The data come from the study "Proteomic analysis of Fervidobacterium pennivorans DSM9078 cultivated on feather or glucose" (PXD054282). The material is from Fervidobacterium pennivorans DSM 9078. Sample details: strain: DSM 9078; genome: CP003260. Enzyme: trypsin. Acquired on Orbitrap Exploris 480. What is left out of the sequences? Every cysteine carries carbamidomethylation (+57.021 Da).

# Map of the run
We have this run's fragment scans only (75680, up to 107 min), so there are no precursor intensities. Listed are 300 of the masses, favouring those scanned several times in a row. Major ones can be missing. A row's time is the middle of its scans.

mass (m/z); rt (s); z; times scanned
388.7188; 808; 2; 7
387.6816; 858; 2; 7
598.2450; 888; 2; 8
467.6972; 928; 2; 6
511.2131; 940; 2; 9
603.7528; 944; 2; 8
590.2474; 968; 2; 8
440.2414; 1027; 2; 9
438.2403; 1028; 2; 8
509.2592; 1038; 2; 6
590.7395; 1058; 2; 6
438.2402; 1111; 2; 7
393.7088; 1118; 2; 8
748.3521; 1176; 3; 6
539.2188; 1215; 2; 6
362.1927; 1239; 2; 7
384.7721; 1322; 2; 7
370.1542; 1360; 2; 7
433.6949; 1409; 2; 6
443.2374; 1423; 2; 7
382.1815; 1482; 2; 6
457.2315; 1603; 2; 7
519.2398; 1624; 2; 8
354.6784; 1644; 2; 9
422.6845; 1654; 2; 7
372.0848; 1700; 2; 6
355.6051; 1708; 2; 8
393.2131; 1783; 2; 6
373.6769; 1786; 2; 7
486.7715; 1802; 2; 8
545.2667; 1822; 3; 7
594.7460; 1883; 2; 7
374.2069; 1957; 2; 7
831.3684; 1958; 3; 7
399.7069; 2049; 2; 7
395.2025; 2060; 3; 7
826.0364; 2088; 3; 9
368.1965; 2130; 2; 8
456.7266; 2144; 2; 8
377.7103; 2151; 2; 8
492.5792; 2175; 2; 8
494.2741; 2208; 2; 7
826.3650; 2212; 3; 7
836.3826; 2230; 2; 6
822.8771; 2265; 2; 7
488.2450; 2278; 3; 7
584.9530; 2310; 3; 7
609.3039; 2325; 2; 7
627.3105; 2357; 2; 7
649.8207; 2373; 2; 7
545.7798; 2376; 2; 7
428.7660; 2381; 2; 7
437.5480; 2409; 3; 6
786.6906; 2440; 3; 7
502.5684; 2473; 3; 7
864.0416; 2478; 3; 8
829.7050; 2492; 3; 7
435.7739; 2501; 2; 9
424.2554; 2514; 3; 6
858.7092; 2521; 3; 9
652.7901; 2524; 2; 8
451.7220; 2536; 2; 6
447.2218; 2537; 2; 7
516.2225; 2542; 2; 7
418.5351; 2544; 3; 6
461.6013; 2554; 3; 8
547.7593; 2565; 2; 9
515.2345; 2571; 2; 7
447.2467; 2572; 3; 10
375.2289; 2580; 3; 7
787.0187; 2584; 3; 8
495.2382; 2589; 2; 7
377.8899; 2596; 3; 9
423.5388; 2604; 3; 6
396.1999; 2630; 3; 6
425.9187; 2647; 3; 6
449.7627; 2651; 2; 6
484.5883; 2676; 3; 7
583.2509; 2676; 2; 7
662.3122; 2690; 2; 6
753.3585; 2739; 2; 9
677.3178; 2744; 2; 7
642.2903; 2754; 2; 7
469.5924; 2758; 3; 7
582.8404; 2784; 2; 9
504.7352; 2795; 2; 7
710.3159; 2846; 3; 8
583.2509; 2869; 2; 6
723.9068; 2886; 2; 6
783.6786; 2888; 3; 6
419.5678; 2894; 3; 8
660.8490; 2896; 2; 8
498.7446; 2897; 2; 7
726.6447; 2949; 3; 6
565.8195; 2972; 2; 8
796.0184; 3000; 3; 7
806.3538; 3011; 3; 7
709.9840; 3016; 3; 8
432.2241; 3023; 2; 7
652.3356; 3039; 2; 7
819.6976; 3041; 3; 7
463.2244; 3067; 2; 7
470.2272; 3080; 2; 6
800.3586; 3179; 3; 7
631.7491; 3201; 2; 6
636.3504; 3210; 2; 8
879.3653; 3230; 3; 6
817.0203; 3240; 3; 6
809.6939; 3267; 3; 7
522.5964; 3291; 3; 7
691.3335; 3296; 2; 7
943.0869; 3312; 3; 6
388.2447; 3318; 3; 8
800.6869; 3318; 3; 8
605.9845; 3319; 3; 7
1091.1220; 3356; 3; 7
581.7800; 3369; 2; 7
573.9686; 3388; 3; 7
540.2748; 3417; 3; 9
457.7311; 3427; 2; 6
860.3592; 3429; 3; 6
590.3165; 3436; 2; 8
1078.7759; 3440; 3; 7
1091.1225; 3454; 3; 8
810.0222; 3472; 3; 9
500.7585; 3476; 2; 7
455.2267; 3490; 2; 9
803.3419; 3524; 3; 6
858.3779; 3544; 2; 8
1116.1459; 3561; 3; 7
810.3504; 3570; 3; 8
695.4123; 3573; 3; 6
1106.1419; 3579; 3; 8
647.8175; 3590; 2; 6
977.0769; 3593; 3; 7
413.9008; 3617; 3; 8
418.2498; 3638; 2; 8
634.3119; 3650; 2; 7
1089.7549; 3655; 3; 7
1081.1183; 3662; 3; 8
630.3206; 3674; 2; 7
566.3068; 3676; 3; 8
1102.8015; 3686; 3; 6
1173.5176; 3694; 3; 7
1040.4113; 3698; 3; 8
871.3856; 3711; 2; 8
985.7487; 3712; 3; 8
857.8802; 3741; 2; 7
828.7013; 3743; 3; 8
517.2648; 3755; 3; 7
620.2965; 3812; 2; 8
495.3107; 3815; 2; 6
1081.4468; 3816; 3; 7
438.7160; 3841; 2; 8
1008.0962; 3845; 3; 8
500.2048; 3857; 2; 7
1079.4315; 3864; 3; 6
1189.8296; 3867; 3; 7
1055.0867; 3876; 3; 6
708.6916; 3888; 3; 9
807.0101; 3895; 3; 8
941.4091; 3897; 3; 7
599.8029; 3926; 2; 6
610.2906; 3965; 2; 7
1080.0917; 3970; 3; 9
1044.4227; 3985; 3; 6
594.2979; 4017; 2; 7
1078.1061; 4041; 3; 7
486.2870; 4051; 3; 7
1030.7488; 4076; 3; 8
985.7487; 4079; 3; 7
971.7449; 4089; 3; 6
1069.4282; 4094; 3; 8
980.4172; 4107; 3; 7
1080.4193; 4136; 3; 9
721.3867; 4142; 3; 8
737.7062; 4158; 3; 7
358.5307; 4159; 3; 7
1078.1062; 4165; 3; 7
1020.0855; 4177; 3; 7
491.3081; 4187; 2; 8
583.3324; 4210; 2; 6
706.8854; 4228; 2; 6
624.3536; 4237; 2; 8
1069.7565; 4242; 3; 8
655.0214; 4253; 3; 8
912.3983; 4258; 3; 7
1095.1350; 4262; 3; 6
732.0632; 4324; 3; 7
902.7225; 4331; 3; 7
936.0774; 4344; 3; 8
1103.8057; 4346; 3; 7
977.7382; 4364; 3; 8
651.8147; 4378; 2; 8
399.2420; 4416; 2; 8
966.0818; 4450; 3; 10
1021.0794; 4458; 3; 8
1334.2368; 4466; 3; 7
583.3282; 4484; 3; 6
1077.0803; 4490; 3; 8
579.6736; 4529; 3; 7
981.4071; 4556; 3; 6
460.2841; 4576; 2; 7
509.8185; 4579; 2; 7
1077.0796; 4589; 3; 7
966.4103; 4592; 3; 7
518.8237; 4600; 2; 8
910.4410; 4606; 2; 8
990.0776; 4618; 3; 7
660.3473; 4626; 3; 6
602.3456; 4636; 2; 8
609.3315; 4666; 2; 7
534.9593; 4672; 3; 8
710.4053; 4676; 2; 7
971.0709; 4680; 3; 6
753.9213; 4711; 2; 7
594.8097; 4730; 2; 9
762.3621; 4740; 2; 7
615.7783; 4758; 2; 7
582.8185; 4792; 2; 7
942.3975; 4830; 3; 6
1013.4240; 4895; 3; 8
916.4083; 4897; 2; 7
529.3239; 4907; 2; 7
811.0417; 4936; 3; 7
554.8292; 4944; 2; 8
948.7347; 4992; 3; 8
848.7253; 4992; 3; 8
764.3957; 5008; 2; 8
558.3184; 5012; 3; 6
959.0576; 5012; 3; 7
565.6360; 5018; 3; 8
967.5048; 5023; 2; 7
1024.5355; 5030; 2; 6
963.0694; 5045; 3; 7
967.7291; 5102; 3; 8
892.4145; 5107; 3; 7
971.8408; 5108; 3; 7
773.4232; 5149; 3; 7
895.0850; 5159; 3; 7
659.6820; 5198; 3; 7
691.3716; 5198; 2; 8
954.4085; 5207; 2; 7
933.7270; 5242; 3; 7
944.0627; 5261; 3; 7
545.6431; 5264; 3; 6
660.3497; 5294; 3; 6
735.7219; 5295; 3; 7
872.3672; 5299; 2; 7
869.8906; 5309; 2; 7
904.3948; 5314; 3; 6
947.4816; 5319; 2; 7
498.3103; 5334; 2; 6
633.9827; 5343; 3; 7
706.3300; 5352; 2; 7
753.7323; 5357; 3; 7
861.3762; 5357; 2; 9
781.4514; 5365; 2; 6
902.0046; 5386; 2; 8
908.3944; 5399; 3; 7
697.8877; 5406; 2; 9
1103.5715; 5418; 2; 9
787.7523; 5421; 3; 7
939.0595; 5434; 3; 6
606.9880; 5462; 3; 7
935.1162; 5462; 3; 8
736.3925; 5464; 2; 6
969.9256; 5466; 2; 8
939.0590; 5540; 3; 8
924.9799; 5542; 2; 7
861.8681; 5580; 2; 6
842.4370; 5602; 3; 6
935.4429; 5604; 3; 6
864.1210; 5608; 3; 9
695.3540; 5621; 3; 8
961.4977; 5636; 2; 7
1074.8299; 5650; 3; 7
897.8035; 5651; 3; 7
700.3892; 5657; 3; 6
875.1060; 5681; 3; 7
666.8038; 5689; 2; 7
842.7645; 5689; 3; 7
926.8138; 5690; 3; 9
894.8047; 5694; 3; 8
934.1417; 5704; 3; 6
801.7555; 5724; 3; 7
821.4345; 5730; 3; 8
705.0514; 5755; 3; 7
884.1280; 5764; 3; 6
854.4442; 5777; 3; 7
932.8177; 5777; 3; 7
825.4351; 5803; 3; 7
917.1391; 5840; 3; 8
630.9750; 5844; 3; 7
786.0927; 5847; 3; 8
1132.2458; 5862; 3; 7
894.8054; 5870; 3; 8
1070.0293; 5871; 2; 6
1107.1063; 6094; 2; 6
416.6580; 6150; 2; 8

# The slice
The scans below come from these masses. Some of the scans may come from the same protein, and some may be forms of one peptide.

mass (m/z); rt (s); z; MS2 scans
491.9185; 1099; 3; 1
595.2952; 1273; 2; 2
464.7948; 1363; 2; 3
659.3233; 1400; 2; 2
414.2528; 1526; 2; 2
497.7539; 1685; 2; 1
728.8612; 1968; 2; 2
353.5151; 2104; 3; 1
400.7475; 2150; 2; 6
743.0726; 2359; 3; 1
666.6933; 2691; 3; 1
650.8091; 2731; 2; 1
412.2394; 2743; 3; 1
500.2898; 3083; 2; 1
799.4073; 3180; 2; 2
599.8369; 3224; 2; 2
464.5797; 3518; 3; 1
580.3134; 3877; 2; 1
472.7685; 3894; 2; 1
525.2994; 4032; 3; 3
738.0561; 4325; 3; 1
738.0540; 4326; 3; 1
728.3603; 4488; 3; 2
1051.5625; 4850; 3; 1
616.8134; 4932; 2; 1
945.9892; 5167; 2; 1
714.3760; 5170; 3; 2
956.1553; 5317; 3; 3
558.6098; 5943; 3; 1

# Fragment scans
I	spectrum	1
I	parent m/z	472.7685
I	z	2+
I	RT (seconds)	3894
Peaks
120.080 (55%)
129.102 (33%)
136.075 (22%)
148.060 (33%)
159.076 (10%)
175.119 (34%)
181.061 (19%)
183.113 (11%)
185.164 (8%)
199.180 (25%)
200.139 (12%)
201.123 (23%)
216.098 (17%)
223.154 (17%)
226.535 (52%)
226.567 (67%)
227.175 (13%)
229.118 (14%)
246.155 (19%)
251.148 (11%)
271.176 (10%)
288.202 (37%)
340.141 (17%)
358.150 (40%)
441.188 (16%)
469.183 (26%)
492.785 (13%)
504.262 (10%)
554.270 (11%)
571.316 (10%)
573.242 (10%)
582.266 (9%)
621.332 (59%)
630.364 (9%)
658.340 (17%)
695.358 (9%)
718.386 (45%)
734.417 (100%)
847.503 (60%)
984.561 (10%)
Assigned peaks:
y1 +E 148.06
y4 +DKL 504.26
b2 +LD 229.12
a2 201.12
Suggested sequence: LDLVDKLE (prob. 0.40) / another sequence or form (prob. 0.60)
From: Fibronectin type-III domain-containing protein (Ferpe_1845, H9UEF3), if the peptide is right

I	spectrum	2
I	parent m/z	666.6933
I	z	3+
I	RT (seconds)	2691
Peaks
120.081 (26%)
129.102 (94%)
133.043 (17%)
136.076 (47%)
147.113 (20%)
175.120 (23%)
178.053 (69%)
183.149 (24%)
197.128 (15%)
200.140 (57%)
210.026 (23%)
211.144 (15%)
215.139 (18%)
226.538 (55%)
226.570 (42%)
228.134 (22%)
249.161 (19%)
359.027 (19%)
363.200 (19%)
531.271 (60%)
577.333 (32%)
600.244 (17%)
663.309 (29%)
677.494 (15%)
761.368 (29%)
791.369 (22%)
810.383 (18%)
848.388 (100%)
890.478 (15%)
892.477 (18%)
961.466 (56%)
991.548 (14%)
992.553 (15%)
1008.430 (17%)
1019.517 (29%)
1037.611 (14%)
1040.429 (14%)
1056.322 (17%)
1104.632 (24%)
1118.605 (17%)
Assigned peaks:
y1 +R 175.12
y3 +TS 363.20
y6 +GQD 663.31
y8 +GA 791.37
y9 +G 848.39
y10 +L 961.47
b2 +LP 211.14
b9 1037.61
a2 183.15
LGG internal 228.13
Suggested sequence: LPTIQKQEVLGGAGQDTSR (prob. 0.90)
From: Fibronectin type-III domain-containing protein (Ferpe_1845, H9UEF3)

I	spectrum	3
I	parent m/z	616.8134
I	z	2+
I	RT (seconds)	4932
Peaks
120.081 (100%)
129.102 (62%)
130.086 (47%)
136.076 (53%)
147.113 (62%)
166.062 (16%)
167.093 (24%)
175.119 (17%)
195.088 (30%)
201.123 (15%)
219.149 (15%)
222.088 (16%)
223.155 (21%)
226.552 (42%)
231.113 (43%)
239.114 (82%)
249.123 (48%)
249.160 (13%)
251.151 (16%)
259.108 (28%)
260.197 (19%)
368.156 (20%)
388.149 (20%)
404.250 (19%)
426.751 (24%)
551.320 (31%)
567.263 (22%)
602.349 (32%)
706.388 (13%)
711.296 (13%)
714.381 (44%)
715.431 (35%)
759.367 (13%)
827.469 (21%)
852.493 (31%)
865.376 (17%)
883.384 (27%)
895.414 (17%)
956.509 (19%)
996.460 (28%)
Assigned peaks:
y1 +K 147.11
y4 +GTV 404.25
y5 +F 551.32
y6 +Y 714.38
y7 +L 827.47
y8 +E 956.51
y1-H2O 129.10
y1-NH3 130.09
b2-H2O 259.11
b3-H2O 388.15
a2 249.12
TV internal 201.12
imm(F) 120.08
imm(Y) 136.08
Suggested sequence: EFELYFGTVK (prob. 0.99)
From: Fibronectin type-III domain-containing protein (Ferpe_1845, H9UEF3)

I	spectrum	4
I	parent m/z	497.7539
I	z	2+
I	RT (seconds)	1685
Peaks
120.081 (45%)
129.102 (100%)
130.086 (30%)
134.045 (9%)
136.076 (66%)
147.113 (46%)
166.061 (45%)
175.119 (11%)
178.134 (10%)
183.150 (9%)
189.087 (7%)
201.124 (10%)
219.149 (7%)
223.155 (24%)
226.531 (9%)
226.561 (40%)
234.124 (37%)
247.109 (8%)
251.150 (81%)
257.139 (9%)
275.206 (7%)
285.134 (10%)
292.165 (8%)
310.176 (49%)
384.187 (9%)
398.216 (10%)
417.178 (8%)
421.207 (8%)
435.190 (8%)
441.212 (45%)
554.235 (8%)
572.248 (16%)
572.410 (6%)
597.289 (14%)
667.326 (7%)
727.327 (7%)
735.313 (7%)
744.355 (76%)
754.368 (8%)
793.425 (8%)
Assigned peaks:
y1 +K 147.11
y2 +Y 310.18
y5 +GTE 597.29
y6 +F 744.36
y7++ +H 441.21
b2 +LH 251.15
b3 +F 398.22
y1-H2O 129.10
y1-NH3 130.09
y2-H2O 292.17
y3-H2O 421.21
y6-NH3 727.33
b6-H2O 667.33
a2 223.16
HF-CO internal 257.14
HF internal 285.13
FGTE internal 435.19
imm(F) 120.08
imm(Y) 136.08
Suggested sequence: LHFGTEYK (prob. 0.99)
From: Fibronectin type-III domain-containing protein (Ferpe_1845, H9UEF3)

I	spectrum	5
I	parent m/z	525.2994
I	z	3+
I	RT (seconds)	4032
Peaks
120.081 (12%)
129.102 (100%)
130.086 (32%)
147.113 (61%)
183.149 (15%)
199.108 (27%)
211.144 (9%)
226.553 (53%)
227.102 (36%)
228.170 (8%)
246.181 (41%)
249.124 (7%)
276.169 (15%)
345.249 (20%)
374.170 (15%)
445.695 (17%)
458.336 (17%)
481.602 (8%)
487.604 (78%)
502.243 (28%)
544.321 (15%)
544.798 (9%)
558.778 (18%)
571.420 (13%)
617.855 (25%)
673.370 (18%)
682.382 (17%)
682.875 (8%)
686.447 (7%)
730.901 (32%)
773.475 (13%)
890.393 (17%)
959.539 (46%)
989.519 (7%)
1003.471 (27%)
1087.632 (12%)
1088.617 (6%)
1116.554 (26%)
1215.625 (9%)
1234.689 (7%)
Assigned peaks:
y1 +K 147.11
y2 +V 246.18
y3 +V 345.25
y4 +L 458.34
y5 +I 571.42
y6 +D 686.45
y7 +S 773.48
y9 +GE 959.54
y10 +K 1087.63
y10++ 544.32
y11++ +F 617.86
y12++ +E 682.38
y13++ +P 730.90
y13+++ 487.60
b2 +LP 211.14
b9 1003.47
b9++ 502.24
b10 +I 1116.55
b10++ 558.78
y1-H2O 129.10
y1-NH3 130.09
y2-H2O 228.17
y12-H2O++ 673.37
a2 183.15
PE-CO internal 199.11
PE internal 227.10
FK internal 276.17
PEF internal 374.17
imm(F) 120.08
Suggested sequence: LPEFKGESDILVVK (prob. 0.99)
From: Fibronectin type-III domain-containing protein (Ferpe_1845, H9UEF3)

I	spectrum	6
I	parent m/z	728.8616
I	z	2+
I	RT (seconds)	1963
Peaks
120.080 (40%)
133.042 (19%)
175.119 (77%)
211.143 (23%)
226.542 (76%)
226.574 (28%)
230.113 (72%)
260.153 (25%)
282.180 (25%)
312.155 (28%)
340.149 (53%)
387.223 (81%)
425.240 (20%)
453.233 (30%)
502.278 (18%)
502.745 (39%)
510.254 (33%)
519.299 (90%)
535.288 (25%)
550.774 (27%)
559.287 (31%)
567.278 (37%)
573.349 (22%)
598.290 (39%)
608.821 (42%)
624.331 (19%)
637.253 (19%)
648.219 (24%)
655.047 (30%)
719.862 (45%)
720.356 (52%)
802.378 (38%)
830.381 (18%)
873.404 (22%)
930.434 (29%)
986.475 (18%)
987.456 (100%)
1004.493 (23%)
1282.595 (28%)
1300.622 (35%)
Assigned peaks:
y1 +R 175.12
y4 +TSR 519.30
y10++ 502.75
y11++ +L 559.29
y12++ +V 608.82
b3 +[Gln->pyro-Glu]-QEV 340.15
b4 +L 453.23
b5 +G 510.25
b6 +G 567.28
b13 1282.60
y7-NH3 802.38
y9-NH3 930.43
y10-H2O 986.48
y10-NH3 987.46
y11-NH3++ 550.77
a3 312.16
a4 425.24
Suggested sequence: [Gln->pyro-Glu]-QEVLGGAGQDTSRR (prob. 0.99)
From: Fibronectin type-III domain-containing protein (Ferpe_1845, H9UEF3)

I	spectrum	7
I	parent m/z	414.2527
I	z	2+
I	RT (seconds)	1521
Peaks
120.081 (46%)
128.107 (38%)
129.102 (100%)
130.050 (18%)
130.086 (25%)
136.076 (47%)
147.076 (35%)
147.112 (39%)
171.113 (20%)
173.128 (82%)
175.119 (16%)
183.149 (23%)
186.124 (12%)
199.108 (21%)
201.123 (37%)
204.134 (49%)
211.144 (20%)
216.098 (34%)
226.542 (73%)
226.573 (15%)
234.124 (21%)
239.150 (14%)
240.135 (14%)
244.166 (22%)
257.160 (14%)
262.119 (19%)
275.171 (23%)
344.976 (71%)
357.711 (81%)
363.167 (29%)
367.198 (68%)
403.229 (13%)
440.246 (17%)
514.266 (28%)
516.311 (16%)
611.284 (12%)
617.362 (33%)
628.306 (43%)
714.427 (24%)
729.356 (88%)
Assigned peaks:
y1 +Q 147.08
y2 +K 275.17
y3 +Q 403.23
y4 +I 516.31
y5 +T 617.36
y6++ +P 357.71
b2 +LP 211.14
y1-NH3 130.05
y2-H2O 257.16
a2 183.15
Suggested sequence: LPTIQKQ (prob. 0.99)
From: Fibronectin type-III domain-containing protein (Ferpe_1845, H9UEF3)

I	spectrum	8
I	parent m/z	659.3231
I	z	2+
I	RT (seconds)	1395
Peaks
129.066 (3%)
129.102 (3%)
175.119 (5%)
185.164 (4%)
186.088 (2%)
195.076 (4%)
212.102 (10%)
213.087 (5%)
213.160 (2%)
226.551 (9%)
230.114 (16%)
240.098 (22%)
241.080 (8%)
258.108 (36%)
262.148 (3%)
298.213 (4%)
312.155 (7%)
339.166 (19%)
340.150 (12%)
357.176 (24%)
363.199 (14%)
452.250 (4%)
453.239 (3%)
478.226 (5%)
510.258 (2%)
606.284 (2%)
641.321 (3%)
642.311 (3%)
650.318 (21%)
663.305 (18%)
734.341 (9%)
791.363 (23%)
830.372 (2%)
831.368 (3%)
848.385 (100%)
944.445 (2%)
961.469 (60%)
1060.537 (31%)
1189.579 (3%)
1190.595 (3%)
Against scan 2, this peptide measures about 680.43 Da lighter. Recurring here: scan 2's y1, y3, y6, y8, y9 and y10. Moved by the same mass: scan 2's b9 to 357.18 (b3 here).
Assigned peaks:
y1 +R 175.12
y2 +S 262.15
y3 +T 363.20
y4 +D 478.23
y5 +Q 606.28
y6 +G 663.31
y7 +A 734.34
y8 +G 791.36
y9 +G 848.39
y10 +L 961.47
y11 +V 1060.54
y12 +E 1189.58
b2 +QE 258.11
b3 +V 357.18
y9-H2O 830.37
y10-NH3 944.45
b2-H2O 240.10
b2-NH3 241.08
b3-H2O 339.17
b3-NH3 340.15
b4-H2O 452.25
b5-NH3 510.26
a2 230.11
precursor-H2O++ 650.32
GA internal 129.07
VL-CO internal 185.16
GQ internal 186.09
VL internal 213.16
Suggested sequence: QEVLGGAGQDTSR (prob. 0.99)
From: Fibronectin type-III domain-containing protein (Ferpe_1845, H9UEF3)

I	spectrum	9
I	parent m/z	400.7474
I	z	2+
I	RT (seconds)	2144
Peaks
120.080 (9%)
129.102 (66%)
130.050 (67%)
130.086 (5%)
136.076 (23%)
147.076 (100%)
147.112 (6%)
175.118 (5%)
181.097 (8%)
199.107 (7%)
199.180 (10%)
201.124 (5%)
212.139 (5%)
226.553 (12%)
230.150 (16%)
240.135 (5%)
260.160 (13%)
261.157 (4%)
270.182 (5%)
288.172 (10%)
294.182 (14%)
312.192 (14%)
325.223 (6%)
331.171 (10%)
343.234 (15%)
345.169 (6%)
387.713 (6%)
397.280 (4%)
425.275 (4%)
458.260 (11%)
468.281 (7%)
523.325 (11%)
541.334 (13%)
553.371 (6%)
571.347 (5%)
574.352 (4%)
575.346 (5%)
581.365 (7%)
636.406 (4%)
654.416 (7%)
Assigned peaks:
y1 +Q 147.08
y2 +I 260.16
y4 +PT 458.26
y5 +L 571.35
b2 +TK 230.15
b3 +L 343.23
b5 +PT 541.33
b6 +I 654.42
y1-NH3 130.05
b2-H2O 212.14
b3-H2O 325.22
b5-H2O 523.33
b6-H2O 636.41
PT-H2O internal 181.10
PT internal 199.11
LPT-H2O internal 294.18
LPT internal 312.19
LPTI internal 425.28
Suggested sequence: TKLPTIQ (prob. 0.90)
From: Fibronectin type-III domain-containing protein (Ferpe_1845, H9UEF3)

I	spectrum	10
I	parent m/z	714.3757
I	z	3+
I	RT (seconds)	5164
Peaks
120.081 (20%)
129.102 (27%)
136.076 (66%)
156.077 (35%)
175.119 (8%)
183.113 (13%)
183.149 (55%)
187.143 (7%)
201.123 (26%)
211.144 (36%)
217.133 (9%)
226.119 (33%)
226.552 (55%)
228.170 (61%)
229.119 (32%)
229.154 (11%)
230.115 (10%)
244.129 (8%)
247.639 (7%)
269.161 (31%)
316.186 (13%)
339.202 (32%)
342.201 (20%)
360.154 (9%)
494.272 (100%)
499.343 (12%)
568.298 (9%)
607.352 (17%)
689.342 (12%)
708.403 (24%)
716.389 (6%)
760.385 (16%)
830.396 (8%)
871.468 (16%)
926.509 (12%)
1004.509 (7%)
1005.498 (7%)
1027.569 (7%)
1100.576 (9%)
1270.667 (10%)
Assigned peaks:
y1 +H 156.08
y2 +L 269.16
y4 +PQ 494.27
y4++ 247.64
y5 +L 607.35
y6 +T 708.40
y7 +Y 871.47
b2 +LD 229.12
b3 +L 342.20
b8 926.51
b9 +T 1027.57
a2 201.12
LP-CO internal 183.15
LP internal 211.14
PQ internal 226.12
DK internal 244.13
LPQ internal 339.20
imm(Y) 136.08
Suggested sequence: LDLVDKLETNEYTLPQLH (prob. 0.99)
From: Fibronectin type-III domain-containing protein (Ferpe_1845, H9UEF3)

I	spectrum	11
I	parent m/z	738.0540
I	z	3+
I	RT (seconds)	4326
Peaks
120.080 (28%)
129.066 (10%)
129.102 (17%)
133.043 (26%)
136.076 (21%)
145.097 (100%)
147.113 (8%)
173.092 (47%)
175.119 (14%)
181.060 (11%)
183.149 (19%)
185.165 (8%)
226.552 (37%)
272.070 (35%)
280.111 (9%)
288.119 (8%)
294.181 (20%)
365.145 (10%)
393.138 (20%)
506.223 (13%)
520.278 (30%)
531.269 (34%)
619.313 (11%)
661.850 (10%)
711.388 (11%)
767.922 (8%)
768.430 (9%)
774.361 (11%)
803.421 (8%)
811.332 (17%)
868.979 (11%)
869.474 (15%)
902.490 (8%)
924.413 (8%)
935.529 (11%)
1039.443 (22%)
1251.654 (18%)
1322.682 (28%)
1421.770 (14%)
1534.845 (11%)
Assigned peaks:
y1 +K 147.11
y2 +F 294.18
y4 +PE 520.28
y8 935.53
y11 +STQ 1251.65
y12 +A 1322.68
y12++ 661.85
y13 +V 1421.77
y13++ 711.39
y14 +L 1534.85
y14++ 767.92
b2 +TA 173.09
b3 +D 288.12
y1-H2O 129.10
a2 145.10
DGGY internal 393.14
imm(F) 120.08
imm(Y) 136.08
y14++ isotope 768.43
Suggested sequence: TADGGYILVASTQSSKLPEFK (prob. 0.99)
From: Fibronectin type-III domain-containing protein (Ferpe_1845, H9UEF3)

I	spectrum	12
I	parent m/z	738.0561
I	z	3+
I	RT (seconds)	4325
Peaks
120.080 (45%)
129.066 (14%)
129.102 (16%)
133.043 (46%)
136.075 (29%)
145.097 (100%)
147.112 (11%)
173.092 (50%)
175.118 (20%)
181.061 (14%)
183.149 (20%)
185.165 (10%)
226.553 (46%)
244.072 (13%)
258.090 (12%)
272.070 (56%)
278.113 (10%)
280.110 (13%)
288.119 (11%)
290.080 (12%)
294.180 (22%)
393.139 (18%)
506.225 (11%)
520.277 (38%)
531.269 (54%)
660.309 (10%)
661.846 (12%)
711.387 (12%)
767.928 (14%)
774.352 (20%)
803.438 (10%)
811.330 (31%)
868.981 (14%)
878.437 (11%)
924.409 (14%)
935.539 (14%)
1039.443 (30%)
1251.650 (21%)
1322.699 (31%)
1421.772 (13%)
The same precursor as scan 11 and at about the same time. Recurring here: scan 11's y2, y4, y11, y12, y12++, y13, y13++ and y14++.
Assigned peaks:
y1 +K 147.11
y2 +F 294.18
y4 +PE 520.28
y11 1251.65
y12 +A 1322.70
y12++ 661.85
y13 +V 1421.77
y13++ 711.39
y14++ +L 767.93
b2 +TA 173.09
b3 +D 288.12
y1-H2O 129.10
b7-H2O 660.31
a2 145.10
GGY internal 278.11
DGGY internal 393.14
imm(F) 120.08
imm(Y) 136.08
Suggested sequence: TADGGYILVASTQSSKLPEFK (prob. 0.90)
From: Fibronectin type-III domain-containing protein (Ferpe_1845, H9UEF3)

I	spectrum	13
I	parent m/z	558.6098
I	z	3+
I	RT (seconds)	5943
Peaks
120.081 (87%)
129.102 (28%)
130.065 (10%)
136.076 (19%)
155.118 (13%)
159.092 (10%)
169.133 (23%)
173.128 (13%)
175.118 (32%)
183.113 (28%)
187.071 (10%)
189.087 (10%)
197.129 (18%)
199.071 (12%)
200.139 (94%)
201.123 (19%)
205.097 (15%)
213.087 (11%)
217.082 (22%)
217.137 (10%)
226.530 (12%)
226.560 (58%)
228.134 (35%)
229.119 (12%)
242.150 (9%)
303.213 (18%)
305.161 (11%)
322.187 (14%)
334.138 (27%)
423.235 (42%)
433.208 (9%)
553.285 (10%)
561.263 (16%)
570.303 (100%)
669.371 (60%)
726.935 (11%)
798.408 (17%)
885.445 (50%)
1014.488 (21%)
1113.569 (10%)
Assigned peaks:
y1 +R 175.12
y2 +F 322.19
y3 +T 423.24
y4 +F 570.30
y5 +V 669.37
y6 +E 798.41
y7 +S 885.45
y8 +E 1014.49
b2 +NI 228.13
b5 +FGE 561.26
y2-NH3 305.16
a2 200.14
GE internal 187.07
ES-CO internal 189.09
ES-H2O internal 199.07
EV-CO internal 201.12
FG internal 205.10
ES internal 217.08
EV internal 229.12
FGE internal 334.14
FGEV internal 433.21
imm(F) 120.08
Suggested sequence: NIFGEVESEVFTFR (prob. 0.99)
From: Fibronectin type-III domain-containing protein (Ferpe_1845, H9UEF3)

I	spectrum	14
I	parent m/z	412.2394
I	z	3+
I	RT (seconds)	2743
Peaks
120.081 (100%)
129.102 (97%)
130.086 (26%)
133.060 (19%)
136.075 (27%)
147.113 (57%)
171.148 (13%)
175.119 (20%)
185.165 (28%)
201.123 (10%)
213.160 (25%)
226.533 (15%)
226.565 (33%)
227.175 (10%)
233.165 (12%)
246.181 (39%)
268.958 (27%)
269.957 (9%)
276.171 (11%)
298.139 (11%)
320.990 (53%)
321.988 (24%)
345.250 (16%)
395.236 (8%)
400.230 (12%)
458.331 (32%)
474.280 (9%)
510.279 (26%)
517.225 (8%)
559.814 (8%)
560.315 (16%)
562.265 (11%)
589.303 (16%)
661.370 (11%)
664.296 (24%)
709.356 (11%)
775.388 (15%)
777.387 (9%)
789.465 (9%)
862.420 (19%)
Compared with scan 5, this peptide measures about 339.18 Da lighter. The peaks in common include scan 5's y1, y2, y3 and y4. Shifted by that mass: that scan's b9 to 664.30 (b6 here), b10 to 777.39 (b7 here).
Assigned peaks:
y1 +K 147.11
y2 +V 246.18
y3 +V 345.25
y4 +L 458.33
b2 +FK 276.17
b6 664.30
b7 +I 777.39
y1-H2O 129.10
y1-NH3 130.09
imm(F) 120.08
Suggested sequence: FKGESDILVVK (prob. 0.99)
From: Fibronectin type-III domain-containing protein (Ferpe_1845, H9UEF3)

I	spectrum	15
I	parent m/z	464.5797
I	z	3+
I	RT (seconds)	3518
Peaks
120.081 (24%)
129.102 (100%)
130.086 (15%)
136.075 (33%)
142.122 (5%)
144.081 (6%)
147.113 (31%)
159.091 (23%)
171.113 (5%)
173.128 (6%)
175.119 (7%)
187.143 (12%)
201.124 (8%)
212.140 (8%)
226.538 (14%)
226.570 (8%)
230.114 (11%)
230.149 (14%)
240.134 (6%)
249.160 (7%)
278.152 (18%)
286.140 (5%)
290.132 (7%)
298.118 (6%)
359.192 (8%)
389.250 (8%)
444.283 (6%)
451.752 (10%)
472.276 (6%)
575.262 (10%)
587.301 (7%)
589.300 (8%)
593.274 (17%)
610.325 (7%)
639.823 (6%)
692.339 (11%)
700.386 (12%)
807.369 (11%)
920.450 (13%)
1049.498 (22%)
Assigned peaks:
y1 +K 147.11
y2 +M 278.15
y4 +EW 593.27
y5 +V 692.34
y6 +D 807.37
y7 +L 920.45
y8 +E 1049.50
y9++ +K 589.30
y10++ +T 639.82
b4 472.28
b6 +LD 700.39
y1-H2O 129.10
y1-NH3 130.09
y4-H2O 575.26
a2 187.14
a4 444.28
TKE internal 359.19
imm(W) 159.09
Suggested sequence: LTKELDVEWMK (prob. 0.99)
From: Fibronectin type-III domain-containing protein (Ferpe_1845, H9UEF3)

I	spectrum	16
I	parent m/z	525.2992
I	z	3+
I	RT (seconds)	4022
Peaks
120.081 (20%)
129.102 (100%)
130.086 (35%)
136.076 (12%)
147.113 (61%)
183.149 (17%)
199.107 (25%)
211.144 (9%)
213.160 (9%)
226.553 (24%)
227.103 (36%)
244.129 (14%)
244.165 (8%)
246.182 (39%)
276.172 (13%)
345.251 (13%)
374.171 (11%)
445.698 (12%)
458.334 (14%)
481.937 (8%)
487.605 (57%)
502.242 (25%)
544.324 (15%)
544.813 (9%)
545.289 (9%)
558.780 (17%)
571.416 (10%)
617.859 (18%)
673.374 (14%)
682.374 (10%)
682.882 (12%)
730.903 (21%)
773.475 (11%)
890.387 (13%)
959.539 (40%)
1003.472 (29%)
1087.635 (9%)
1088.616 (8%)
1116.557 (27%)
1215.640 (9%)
Same precursor as scan 5 and at about the same time. The peaks in common include scan 5's y7, y9, y10, y10++, y11++, y12++, y13++ and y13+++.
Assigned peaks:
y1 +K 147.11
y2 +V 246.18
y3 +V 345.25
y4 +L 458.33
y5 +I 571.42
y7 +SD 773.48
y9 +GE 959.54
y10 +K 1087.64
y10++ 544.32
y11++ +F 617.86
y12++ +E 682.37
y13++ +P 730.90
y13+++ 487.61
b2 +LP 211.14
b9 1003.47
b9++ 502.24
b10 +I 1116.56
b10++ 558.78
y1-H2O 129.10
y1-NH3 130.09
y12-H2O++ 673.37
a2 183.15
PE-CO internal 199.11
LV internal 213.16
PE internal 227.10
FK internal 276.17
PEF internal 374.17
imm(F) 120.08
y12++ isotope 682.88
Suggested sequence: LPEFKGESDILVVK (prob. 0.99)
From: Fibronectin type-III domain-containing protein (Ferpe_1845, H9UEF3)

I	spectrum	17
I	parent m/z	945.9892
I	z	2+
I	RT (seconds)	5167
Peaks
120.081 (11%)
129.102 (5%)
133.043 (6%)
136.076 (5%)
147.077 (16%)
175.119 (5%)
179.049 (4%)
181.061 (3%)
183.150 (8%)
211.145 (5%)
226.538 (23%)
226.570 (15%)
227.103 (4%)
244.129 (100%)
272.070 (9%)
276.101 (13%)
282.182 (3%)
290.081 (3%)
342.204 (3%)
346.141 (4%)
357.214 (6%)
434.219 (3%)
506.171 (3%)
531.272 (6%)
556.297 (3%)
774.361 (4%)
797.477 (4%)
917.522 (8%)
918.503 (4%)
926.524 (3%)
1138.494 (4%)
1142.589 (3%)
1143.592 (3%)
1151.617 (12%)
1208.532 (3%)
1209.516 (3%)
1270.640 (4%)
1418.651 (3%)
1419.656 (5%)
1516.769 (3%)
Against scan 10, the neutral mass is about 250.14 Da lighter. The peaks in common include that scan's b3 and b8. Shifted by that mass: that scan's y4 to 244.13 (y2 here), y5 to 357.21 (y3 here).
Assigned peaks:
y1 +Q 147.08
y2 +P 244.13
y3 +L 357.21
b3 +LDL 342.20
b5 +VD 556.30
b7 +KL 797.48
b8 +E 926.52
y2-NH3 227.10
LP-CO internal 183.15
LP internal 211.15
imm(Y) 136.08
Suggested sequence: LDLVDKLETNEYTLPQ (prob. 0.99)
From: Fibronectin type-III domain-containing protein (Ferpe_1845, H9UEF3)

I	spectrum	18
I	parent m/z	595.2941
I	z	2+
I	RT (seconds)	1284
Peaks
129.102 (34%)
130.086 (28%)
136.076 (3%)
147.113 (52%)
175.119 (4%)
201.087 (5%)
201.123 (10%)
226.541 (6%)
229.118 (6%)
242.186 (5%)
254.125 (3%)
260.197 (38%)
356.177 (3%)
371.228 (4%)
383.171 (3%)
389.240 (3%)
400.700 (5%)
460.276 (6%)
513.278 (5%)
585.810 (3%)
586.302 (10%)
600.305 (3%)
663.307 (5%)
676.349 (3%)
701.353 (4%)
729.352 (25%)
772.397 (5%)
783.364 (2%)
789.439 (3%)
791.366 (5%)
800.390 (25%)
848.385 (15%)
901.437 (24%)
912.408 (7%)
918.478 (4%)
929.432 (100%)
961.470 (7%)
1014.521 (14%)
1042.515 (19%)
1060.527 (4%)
Compared with scan 8, the neutral mass is about 128.06 Da lighter. The peaks in common include scan 8's y1, y6, y8, y9, y10 and y11. Shifted by that mass: scan 8's b3 to 229.12 (b2 here).
Assigned peaks:
y1 +R 175.12
y6 663.31
y8 +GA 791.37
y9 +G 848.39
y10 +L 961.47
y11 +V 1060.53
b2 +EV 229.12
y11-H2O 1042.52
a2 201.12
Suggested sequence: EVLGGAGQDTSR (prob. 0.90)
From: Fibronectin type-III domain-containing protein (Ferpe_1845, H9UEF3)

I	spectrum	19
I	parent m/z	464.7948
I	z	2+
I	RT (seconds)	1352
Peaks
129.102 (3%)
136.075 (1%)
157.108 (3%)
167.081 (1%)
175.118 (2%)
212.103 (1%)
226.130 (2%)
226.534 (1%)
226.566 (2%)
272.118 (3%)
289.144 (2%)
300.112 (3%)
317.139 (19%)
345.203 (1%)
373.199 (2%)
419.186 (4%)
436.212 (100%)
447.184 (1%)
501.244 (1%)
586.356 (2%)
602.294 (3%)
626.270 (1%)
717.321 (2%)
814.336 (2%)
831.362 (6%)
Assigned peaks:
y5 586.36
y1-H2O 129.10
Suggested sequence: TKLPTIQK (prob. 0.60) / another sequence or form (prob. 0.40)
From: Fibronectin type-III domain-containing protein (Ferpe_1845, H9UEF3), if the peptide is right

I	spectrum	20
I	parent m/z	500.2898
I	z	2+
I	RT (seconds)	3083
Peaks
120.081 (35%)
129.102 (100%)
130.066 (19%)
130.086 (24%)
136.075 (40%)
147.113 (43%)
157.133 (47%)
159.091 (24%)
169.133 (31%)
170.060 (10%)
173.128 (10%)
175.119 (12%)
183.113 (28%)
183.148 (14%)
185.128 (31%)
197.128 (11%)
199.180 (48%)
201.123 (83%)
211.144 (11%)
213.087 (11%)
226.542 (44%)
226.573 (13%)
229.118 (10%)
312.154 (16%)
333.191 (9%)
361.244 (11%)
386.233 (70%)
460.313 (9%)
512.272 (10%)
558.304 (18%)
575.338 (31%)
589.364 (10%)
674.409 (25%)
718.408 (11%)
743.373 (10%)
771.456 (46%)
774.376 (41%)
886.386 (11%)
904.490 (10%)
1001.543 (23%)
Assigned peaks:
y1 +K 147.11
y3 +TL 361.24
y4 +V 460.31
y5 +D 575.34
y6 +V 674.41
y7 +P 771.46
y7++ 386.23
b2 +EV 229.12
y1-H2O 129.10
y1-NH3 130.09
a2 201.12
PVD internal 312.15
PVDVT internal 512.27
Suggested sequence: EVPVDVTLK (prob. 0.99)
From: Fibronectin type-III domain-containing protein (Ferpe_1845, H9UEF3)
Likely co-fragmented peptide: ALTPDPWENVTKK/3 at m/z 500.27, with b2 185.13, y5 589.36, y6 718.41, y7 904.49, y8 1001.54

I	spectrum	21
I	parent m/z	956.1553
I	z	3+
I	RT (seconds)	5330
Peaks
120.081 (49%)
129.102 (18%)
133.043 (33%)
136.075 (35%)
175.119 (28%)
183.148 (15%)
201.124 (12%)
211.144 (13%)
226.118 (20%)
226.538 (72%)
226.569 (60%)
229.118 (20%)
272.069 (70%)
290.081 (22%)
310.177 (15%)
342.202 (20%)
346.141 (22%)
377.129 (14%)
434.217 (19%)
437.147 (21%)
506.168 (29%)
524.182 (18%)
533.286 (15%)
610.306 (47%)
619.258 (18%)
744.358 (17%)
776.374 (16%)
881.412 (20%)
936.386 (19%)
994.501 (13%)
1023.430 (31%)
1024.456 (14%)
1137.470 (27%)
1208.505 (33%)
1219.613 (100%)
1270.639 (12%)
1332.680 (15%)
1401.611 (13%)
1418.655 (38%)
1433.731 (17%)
Against scan 10, the neutral mass is about 725.34 Da heavier. The peaks in common include scan 10's b2 and b3. Shifted by that mass, divided by the ion's charge: that scan's y1 to 881.41 (y7 here), y2 to 994.50 (y8 here), y4 to 1219.61 (y10 here), y4++ to 610.31 (y10++ here), y5 to 1332.68 (y11 here).
Assigned peaks:
y2 +YK 310.18
y6 744.36
y7 +H 881.41
y8 +L 994.50
y10 +PQ 1219.61
y10++ 610.31
y11 +L 1332.68
b2 +LD 229.12
b3 +L 342.20
b11 1270.64
b12 +Y 1433.73
y1-H2O 129.10
a2 201.12
imm(F) 120.08
imm(Y) 136.08
Suggested sequence: LDLVDKLETNEYTLPQLHFGTEYK (prob. 0.90)
From: Fibronectin type-III domain-containing protein (Ferpe_1845, H9UEF3)

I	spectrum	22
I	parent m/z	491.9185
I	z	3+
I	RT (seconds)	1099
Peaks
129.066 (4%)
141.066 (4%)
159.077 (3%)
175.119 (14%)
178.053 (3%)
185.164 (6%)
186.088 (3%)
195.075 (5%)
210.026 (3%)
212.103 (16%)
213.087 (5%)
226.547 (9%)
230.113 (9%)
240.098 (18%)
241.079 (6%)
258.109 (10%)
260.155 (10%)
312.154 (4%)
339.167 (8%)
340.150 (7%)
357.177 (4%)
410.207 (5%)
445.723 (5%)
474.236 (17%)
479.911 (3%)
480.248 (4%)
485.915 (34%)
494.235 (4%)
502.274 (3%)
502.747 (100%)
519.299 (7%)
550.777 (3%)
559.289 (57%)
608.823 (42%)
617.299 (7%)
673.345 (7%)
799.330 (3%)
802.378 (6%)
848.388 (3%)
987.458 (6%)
Relative to scan 6, the neutral mass is about 17.03 Da heavier. Recurring here: scan 6's y1, y4, y10++, y11++ and y12++. Shifted by that mass: scan 6's b3 to 357.18.
Assigned peaks:
y1 +R 175.12
y4 +TSR 519.30
y4++ 260.16
y7++ +GQD 410.21
y8++ +A 445.72
y9++ +G 474.24
y10++ +G 502.75
y11++ +L 559.29
y12++ +V 608.82
y13++ +E 673.35
b2 +QE 258.11
b3 +V 357.18
y4-NH3 502.27
y5-NH3 617.30
y7-NH3 802.38
y10-NH3 987.46
y10-NH3++ 494.24
y11-NH3++ 550.78
b2-H2O 240.10
b2-NH3 241.08
b3-H2O 339.17
b3-NH3 340.15
a2 230.11
precursor-H2O+++ 485.92
GA internal 129.07
GQ internal 186.09
Suggested sequence: QEVLGGAGQDTSRR (prob. 0.99)
From: Fibronectin type-III domain-containing protein (Ferpe_1845, H9UEF3)

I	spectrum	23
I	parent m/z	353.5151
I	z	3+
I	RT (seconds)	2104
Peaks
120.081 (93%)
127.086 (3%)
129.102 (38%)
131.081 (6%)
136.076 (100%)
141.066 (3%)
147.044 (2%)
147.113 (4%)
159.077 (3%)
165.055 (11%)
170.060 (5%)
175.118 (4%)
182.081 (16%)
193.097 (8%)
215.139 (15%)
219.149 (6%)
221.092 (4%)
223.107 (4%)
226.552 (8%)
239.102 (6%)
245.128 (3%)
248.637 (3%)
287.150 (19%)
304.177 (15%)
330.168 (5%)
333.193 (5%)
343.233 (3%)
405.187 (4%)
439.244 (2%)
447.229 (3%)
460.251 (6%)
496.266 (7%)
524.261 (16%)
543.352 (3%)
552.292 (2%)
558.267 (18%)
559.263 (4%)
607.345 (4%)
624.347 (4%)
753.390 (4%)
Assigned peaks:
y1 +K 147.11
y2 +W 333.19
y4 +YK 624.35
y5 +E 753.39
y1-H2O 129.10
y7-H2O++ 447.23
GT-CO internal 131.08
GT-H2O internal 141.07
GT internal 159.08
imm(F) 120.08
imm(Y) 136.08
Suggested sequence: FGTEYKWK (prob. 0.60) / another sequence or form (prob. 0.40)
From: Fibronectin type-III domain-containing protein (Ferpe_1845, H9UEF3), if the peptide is right

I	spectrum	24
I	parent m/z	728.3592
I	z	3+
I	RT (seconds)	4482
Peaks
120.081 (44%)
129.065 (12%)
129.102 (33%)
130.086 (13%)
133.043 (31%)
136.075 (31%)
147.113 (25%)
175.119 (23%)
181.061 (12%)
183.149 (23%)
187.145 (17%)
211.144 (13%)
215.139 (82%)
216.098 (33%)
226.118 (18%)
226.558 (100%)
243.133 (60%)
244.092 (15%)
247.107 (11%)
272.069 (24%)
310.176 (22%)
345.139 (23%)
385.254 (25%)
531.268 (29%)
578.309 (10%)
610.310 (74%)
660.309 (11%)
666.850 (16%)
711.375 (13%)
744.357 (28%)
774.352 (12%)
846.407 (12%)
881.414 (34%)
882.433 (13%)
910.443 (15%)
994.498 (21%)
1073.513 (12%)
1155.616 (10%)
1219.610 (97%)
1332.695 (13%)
Compared with scan 21, the neutral mass is about 683.39 Da lighter. Shared peaks include that scan's y2, y6, y7, y8, y10, y10++ and y11.
Assigned peaks:
y1 +K 147.11
y2 +Y 310.18
y6 744.36
y7 +H 881.41
y8 +L 994.50
y10 +PQ 1219.61
y10++ 610.31
y11 +L 1332.70
y11++ 666.85
b2 +LE 243.13
y1-H2O 129.10
y1-NH3 130.09
a2 215.14
LP-CO internal 183.15
LP internal 211.14
TN internal 216.10
PQ internal 226.12
NE internal 244.09
ETN internal 345.14
imm(F) 120.08
imm(Y) 136.08
Suggested sequence: LETNEYTLPQLHFGTEYK (prob. 0.90)
From: Fibronectin type-III domain-containing protein (Ferpe_1845, H9UEF3)

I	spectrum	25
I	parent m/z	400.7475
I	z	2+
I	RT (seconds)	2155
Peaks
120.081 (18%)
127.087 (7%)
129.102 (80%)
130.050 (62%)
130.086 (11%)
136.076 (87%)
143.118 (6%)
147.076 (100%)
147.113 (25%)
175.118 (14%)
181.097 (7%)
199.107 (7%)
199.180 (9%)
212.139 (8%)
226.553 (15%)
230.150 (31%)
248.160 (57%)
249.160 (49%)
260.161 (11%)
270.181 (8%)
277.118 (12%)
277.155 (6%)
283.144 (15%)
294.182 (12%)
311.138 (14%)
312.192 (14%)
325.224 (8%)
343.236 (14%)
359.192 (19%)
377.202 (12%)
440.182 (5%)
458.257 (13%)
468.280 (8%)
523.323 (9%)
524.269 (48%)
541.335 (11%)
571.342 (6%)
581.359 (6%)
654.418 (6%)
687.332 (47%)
The same precursor as scan 9 and at about the same time. Recurring here: scan 9's b2, b3, b5, b6, y1, y2, y4 and y5.
Assigned peaks:
y1 +Q 147.08
y2 +I 260.16
y4 +PT 458.26
y5 +L 571.34
b2 +TK 230.15
b3 +L 343.24
b5 +PT 541.34
b6 +I 654.42
y1-NH3 130.05
b2-H2O 212.14
b3-H2O 325.22
b5-H2O 523.32
LPT-H2O internal 294.18
LPT internal 312.19
Suggested sequence: TKLPTIQ (prob. 0.90)
From: Fibronectin type-III domain-containing protein (Ferpe_1845, H9UEF3)

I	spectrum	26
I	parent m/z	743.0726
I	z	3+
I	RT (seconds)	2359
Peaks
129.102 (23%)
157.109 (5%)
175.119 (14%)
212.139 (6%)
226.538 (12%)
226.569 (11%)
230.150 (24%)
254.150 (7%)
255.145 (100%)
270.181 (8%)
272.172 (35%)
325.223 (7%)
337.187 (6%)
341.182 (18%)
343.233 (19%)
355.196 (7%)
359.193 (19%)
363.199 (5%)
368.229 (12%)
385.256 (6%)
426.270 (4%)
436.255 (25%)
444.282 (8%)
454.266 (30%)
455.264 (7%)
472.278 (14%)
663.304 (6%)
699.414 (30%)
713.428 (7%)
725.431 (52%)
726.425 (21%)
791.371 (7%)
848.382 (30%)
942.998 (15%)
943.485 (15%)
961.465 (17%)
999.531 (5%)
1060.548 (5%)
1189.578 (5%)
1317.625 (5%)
Compared with scan 2, this peptide measures about 229.14 Da heavier. Shared peaks include scan 2's y1, y3, y6, y8, y9 and y10.
Assigned peaks:
y1 +R 175.12
y3 +TS 363.20
y6 +GQD 663.30
y8 +GA 791.37
y9 +G 848.38
y10 +L 961.47
y11 +V 1060.55
y12 +E 1189.58
y13 +Q 1317.63
y18++ 943.00
y19++ +L 999.53
b2 +TK 230.15
b3 +L 343.23
y1-H2O 157.11
b2-H2O 212.14
b3-H2O 325.22
VLG internal 270.18
Suggested sequence: TKLPTIQKQEVLGGAGQDTSR (prob. 0.98)
From: Fibronectin type-III domain-containing protein (Ferpe_1845, H9UEF3)

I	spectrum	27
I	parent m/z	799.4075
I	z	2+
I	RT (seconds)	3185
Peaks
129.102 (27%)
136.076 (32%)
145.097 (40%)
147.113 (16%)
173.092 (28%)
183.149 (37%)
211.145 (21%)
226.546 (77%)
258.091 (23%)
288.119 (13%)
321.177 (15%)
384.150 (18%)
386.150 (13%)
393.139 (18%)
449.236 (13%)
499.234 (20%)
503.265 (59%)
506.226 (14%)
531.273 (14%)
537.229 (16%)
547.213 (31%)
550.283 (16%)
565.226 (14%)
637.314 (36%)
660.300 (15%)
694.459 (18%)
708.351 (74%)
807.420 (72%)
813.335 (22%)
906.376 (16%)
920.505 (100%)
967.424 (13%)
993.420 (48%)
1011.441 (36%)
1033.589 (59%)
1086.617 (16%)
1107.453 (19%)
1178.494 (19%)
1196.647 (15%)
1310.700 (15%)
Compared with scan 11, this peptide measures about 614.34 Da lighter. Recurring here: scan 11's b2, b3 and y1. Shifted by that mass: that scan's y11 to 637.31 (y6 here), y12 to 708.35 (y7 here), y13 to 807.42 (y8 here), y14 to 920.51 (y9 here).
Assigned peaks:
y1 +K 147.11
y3 +SS 321.18
y4 +Q 449.24
y5 +T 550.28
y6 +S 637.31
y7 +A 708.35
y8 +V 807.42
y9 +L 920.51
y10 +I 1033.59
y11 +Y 1196.65
y13 +GG 1310.70
b2 +TA 173.09
b3 +D 288.12
b6 +GGY 565.23
y1-H2O 129.10
b5-H2O 384.15
b6-H2O 547.21
b7-H2O 660.30
a2 145.10
a6 537.23
DGGY internal 393.14
imm(Y) 136.08
Suggested sequence: TADGGYILVASTQSSK (prob. 0.99)
From: Fibronectin type-III domain-containing protein (Ferpe_1845, H9UEF3)

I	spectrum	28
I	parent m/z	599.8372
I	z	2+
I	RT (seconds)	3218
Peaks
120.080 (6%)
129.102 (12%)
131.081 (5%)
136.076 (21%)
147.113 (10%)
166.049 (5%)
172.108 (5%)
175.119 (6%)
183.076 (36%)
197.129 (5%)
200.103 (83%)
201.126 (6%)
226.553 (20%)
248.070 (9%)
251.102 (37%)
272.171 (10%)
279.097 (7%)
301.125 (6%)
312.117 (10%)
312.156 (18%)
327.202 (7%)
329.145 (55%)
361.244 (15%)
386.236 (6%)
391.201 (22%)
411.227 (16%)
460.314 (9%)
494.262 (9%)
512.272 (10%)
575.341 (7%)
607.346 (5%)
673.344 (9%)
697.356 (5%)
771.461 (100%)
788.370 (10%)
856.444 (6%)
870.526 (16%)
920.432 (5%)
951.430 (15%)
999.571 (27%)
Against scan 20, this peptide measures about 199.09 Da heavier. Shared peaks include that scan's y1, y3, y4, y5, y7 and y7++.
Assigned peaks:
y1 +K 147.11
y3 +TL 361.24
y4 +V 460.31
y5 +D 575.34
y7 +PV 771.46
y7++ 386.24
y8 +V 870.53
y9 +E 999.57
b2 +AQ 200.10
b3 +E 329.15
y1-H2O 129.10
b2-NH3 183.08
b3-NH3 312.12
a2 172.11
VP internal 197.13
PVD internal 312.16
VPVD internal 411.23
PVDVT internal 512.27
Suggested sequence: AQEVPVDVTLK (prob. 0.99)
From: Fibronectin type-III domain-containing protein (Ferpe_1845, H9UEF3)

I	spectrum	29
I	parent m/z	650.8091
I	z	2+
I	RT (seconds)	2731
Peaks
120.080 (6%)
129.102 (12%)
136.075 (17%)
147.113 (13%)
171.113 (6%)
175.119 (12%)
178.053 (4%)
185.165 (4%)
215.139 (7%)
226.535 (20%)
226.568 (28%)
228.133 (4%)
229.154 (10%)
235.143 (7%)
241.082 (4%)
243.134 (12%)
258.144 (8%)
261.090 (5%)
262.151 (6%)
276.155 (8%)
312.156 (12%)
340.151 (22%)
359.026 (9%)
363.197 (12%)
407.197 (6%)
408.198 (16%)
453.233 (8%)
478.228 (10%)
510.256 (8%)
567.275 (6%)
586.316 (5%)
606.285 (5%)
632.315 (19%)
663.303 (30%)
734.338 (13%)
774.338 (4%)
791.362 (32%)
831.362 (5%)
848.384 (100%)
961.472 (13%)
Against scan 8, this peptide measures about 17.03 Da lighter. Recurring here: scan 8's y3, y4, y5, y6, y7, y8, y9 and y10. Moved by the same mass: scan 8's b2 to 241.08, b3 to 340.15.
Assigned peaks:
y1 +R 175.12
y2 +S 262.15
y3 +T 363.20
y4 +D 478.23
y5 +Q 606.29
y6 +G 663.30
y7 +A 734.34
y8 +G 791.36
y9 +G 848.38
y10 +L 961.47
b2 +[Gln->pyro-Glu]-QE 241.08
b3 +V 340.15
b4 +L 453.23
b5 +G 510.26
b6 +G 567.28
y8-NH3 774.34
y9-NH3 831.36
a3 312.16
LG internal 171.11
LGG internal 228.13
Suggested sequence: [Gln->pyro-Glu]-QEVLGGAGQDTSR (prob. 0.99)
From: Fibronectin type-III domain-containing protein (Ferpe_1845, H9UEF3)

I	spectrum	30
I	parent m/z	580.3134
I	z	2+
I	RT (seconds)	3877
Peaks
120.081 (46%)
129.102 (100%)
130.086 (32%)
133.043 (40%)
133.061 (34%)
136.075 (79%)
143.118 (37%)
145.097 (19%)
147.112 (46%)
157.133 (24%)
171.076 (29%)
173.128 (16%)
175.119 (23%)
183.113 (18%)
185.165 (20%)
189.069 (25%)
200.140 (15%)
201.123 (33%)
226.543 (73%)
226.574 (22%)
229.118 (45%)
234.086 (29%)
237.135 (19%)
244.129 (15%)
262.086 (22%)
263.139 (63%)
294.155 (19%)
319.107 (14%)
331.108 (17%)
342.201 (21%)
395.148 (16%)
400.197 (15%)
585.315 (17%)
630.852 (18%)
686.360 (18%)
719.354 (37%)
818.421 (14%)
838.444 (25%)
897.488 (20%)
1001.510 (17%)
Assigned peaks:
y1 +N 133.06
y6 719.35
y7 +V 818.42
b2 +LD 229.12
b3 +L 342.20
y5-NH3++ 294.16
a2 201.12
Suggested sequence: LDLVDKLETN (prob. 0.65) / another sequence or form (prob. 0.35)
From: Fibronectin type-III domain-containing protein (Ferpe_1845, H9UEF3), if the peptide is right

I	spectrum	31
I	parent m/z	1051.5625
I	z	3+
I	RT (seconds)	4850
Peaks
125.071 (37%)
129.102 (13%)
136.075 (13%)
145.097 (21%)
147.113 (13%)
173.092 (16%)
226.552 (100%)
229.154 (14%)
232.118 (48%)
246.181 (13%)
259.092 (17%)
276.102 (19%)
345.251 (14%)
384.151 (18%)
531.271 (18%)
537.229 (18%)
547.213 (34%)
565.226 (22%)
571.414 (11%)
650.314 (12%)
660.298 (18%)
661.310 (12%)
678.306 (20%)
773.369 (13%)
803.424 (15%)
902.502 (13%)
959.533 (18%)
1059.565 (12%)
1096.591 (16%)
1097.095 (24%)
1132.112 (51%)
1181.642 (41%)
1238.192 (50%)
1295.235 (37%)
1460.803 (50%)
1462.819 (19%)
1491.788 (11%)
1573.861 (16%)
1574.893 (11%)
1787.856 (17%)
Relative to scan 12, this peptide measures about 940.52 Da heavier. Recurring here: scan 12's b2 and y1. Shifted by that mass, divided by the ion's charge: scan 12's y4 to 1460.80 (y13 here), y12++ to 1132.11 (y21++ here), y13++ to 1181.64 (y22++ here), y14++ to 1238.19 (y23++ here).
Assigned peaks:
y1 +K 147.11
y2 +V 246.18
y3 +V 345.25
y5 +IL 571.41
y8 +ESD 902.50
y9 +G 959.53
y13 1460.80
y14 +L 1573.86
y20++ 1096.59
y21++ +A 1132.11
y22++ +V 1181.64
y23++ +L 1238.19
b2 +TA 173.09
b6 565.23
b7 +I 678.31
y1-H2O 129.10
y2-NH3 229.15
b5-H2O 384.15
b6-H2O 547.21
b7-H2O 660.30
b8-H2O 773.37
a2 145.10
a6 537.23
a7 650.31
imm(Y) 136.08
y20++ isotope 1097.10
Suggested sequence: TADGGYILVASTQSSKLPEFKGESDILVVK (prob. 0.90)
From: Fibronectin type-III domain-containing protein (Ferpe_1845, H9UEF3)

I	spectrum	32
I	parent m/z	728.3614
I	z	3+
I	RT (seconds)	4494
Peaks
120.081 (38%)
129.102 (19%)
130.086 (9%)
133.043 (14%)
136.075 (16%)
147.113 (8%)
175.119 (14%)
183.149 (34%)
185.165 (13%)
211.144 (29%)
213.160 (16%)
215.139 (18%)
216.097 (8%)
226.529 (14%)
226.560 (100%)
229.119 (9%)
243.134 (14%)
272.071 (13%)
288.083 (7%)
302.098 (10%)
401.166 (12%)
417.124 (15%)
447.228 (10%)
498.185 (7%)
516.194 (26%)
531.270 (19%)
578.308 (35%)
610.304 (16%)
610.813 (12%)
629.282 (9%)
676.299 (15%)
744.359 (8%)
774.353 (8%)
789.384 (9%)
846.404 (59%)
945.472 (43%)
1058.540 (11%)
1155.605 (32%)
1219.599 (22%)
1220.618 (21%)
Same precursor as scan 24 and at about the same time. Shared peaks include that scan's b2, y1, y6, y10 and y10++.
Assigned peaks:
y1 +K 147.11
y6 744.36
y10 1219.60
y10++ 610.30
b2 +LE 243.13
y1-H2O 129.10
y1-NH3 130.09
a2 215.14
imm(F) 120.08
imm(Y) 136.08
Suggested sequence: LETNEYTLPQLHFGTEYK (prob. 0.60) / another sequence or form (prob. 0.40)
From: Fibronectin type-III domain-containing protein (Ferpe_1845, H9UEF3), if the peptide is right
Likely co-fragmented peptide: MGIPLVGINDSGGAR/2 at m/z 728.88, with y1 175.12, y5 447.23, y7 676.30, y8 789.38, y9 846.40, y10 945.47

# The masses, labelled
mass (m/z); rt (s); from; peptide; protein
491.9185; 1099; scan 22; QEVLGGAGQDTSRR; Fibronectin type-III domain-containing protein (H9UEF3)
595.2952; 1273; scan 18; EVLGGAGQDTSR; Fibronectin type-III domain-containing protein (H9UEF3)
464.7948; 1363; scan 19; TKLPTIQK (uncertain); Fibronectin type-III domain-containing protein (H9UEF3), if the peptide is right
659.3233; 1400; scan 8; QEVLGGAGQDTSR; Fibronectin type-III domain-containing protein (H9UEF3)
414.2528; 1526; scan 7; LPTIQKQ; Fibronectin type-III domain-containing protein (H9UEF3)
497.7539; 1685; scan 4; LHFGTEYK; Fibronectin type-III domain-containing protein (H9UEF3)
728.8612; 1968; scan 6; [Gln->pyro-Glu]-QEVLGGAGQDTSRR; Fibronectin type-III domain-containing protein (H9UEF3)
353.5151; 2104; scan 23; FGTEYKWK (uncertain); Fibronectin type-III domain-containing protein (H9UEF3), if the peptide is right
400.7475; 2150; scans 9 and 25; TKLPTIQ; Fibronectin type-III domain-containing protein (H9UEF3)
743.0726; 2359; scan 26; TKLPTIQKQEVLGGAGQDTSR; Fibronectin type-III domain-containing protein (H9UEF3)
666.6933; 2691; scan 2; LPTIQKQEVLGGAGQDTSR; Fibronectin type-III domain-containing protein (H9UEF3)
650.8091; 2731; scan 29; [Gln->pyro-Glu]-QEVLGGAGQDTSR; Fibronectin type-III domain-containing protein (H9UEF3)
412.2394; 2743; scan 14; FKGESDILVVK; Fibronectin type-III domain-containing protein (H9UEF3)
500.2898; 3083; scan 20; EVPVDVTLK; Fibronectin type-III domain-containing protein (H9UEF3)
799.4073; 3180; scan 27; TADGGYILVASTQSSK; Fibronectin type-III domain-containing protein (H9UEF3)
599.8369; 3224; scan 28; AQEVPVDVTLK; Fibronectin type-III domain-containing protein (H9UEF3)
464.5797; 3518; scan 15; LTKELDVEWMK; Fibronectin type-III domain-containing protein (H9UEF3)
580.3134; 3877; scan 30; LDLVDKLETN (uncertain); Fibronectin type-III domain-containing protein (H9UEF3), if the peptide is right
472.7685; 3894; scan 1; LDLVDKLE (only a guess); Fibronectin type-III domain-containing protein (H9UEF3), if the peptide is right
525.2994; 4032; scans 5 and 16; LPEFKGESDILVVK; Fibronectin type-III domain-containing protein (H9UEF3)
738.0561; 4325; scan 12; TADGGYILVASTQSSKLPEFK; Fibronectin type-III domain-containing protein (H9UEF3)
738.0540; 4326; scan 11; TADGGYILVASTQSSKLPEFK; Fibronectin type-III domain-containing protein (H9UEF3)
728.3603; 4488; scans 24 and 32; LETNEYTLPQLHFGTEYK; Fibronectin type-III domain-containing protein (H9UEF3)
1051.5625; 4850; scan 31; TADGGYILVASTQSSKLPEFKGESDILVVK; Fibronectin type-III domain-containing protein (H9UEF3)
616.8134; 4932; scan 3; EFELYFGTVK; Fibronectin type-III domain-containing protein (H9UEF3)
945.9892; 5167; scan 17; LDLVDKLETNEYTLPQ; Fibronectin type-III domain-containing protein (H9UEF3)
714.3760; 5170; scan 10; LDLVDKLETNEYTLPQLH; Fibronectin type-III domain-containing protein (H9UEF3)
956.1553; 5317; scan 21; LDLVDKLETNEYTLPQLHFGTEYK; Fibronectin type-III domain-containing protein (H9UEF3)
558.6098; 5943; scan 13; NIFGEVESEVFTFR; Fibronectin type-III domain-containing protein (H9UEF3)

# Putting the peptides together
- Scans 2, 3, 4, 5, 6, 7, 8, 9, 10, 11, 12, 13, 14, 15, 16, 17, 18, 20, 21, 22, 24, 25, 26, 27, 28, 29 and 31: 22 peptides of Fibronectin type-III domain-containing protein (Ferpe_1845, H9UEF3). These scans cover residues 659-669, 677-710, 717-752 and 756-796 of its 1131 residues. Scans 1, 19, 23, 30 and 32 may belong here too.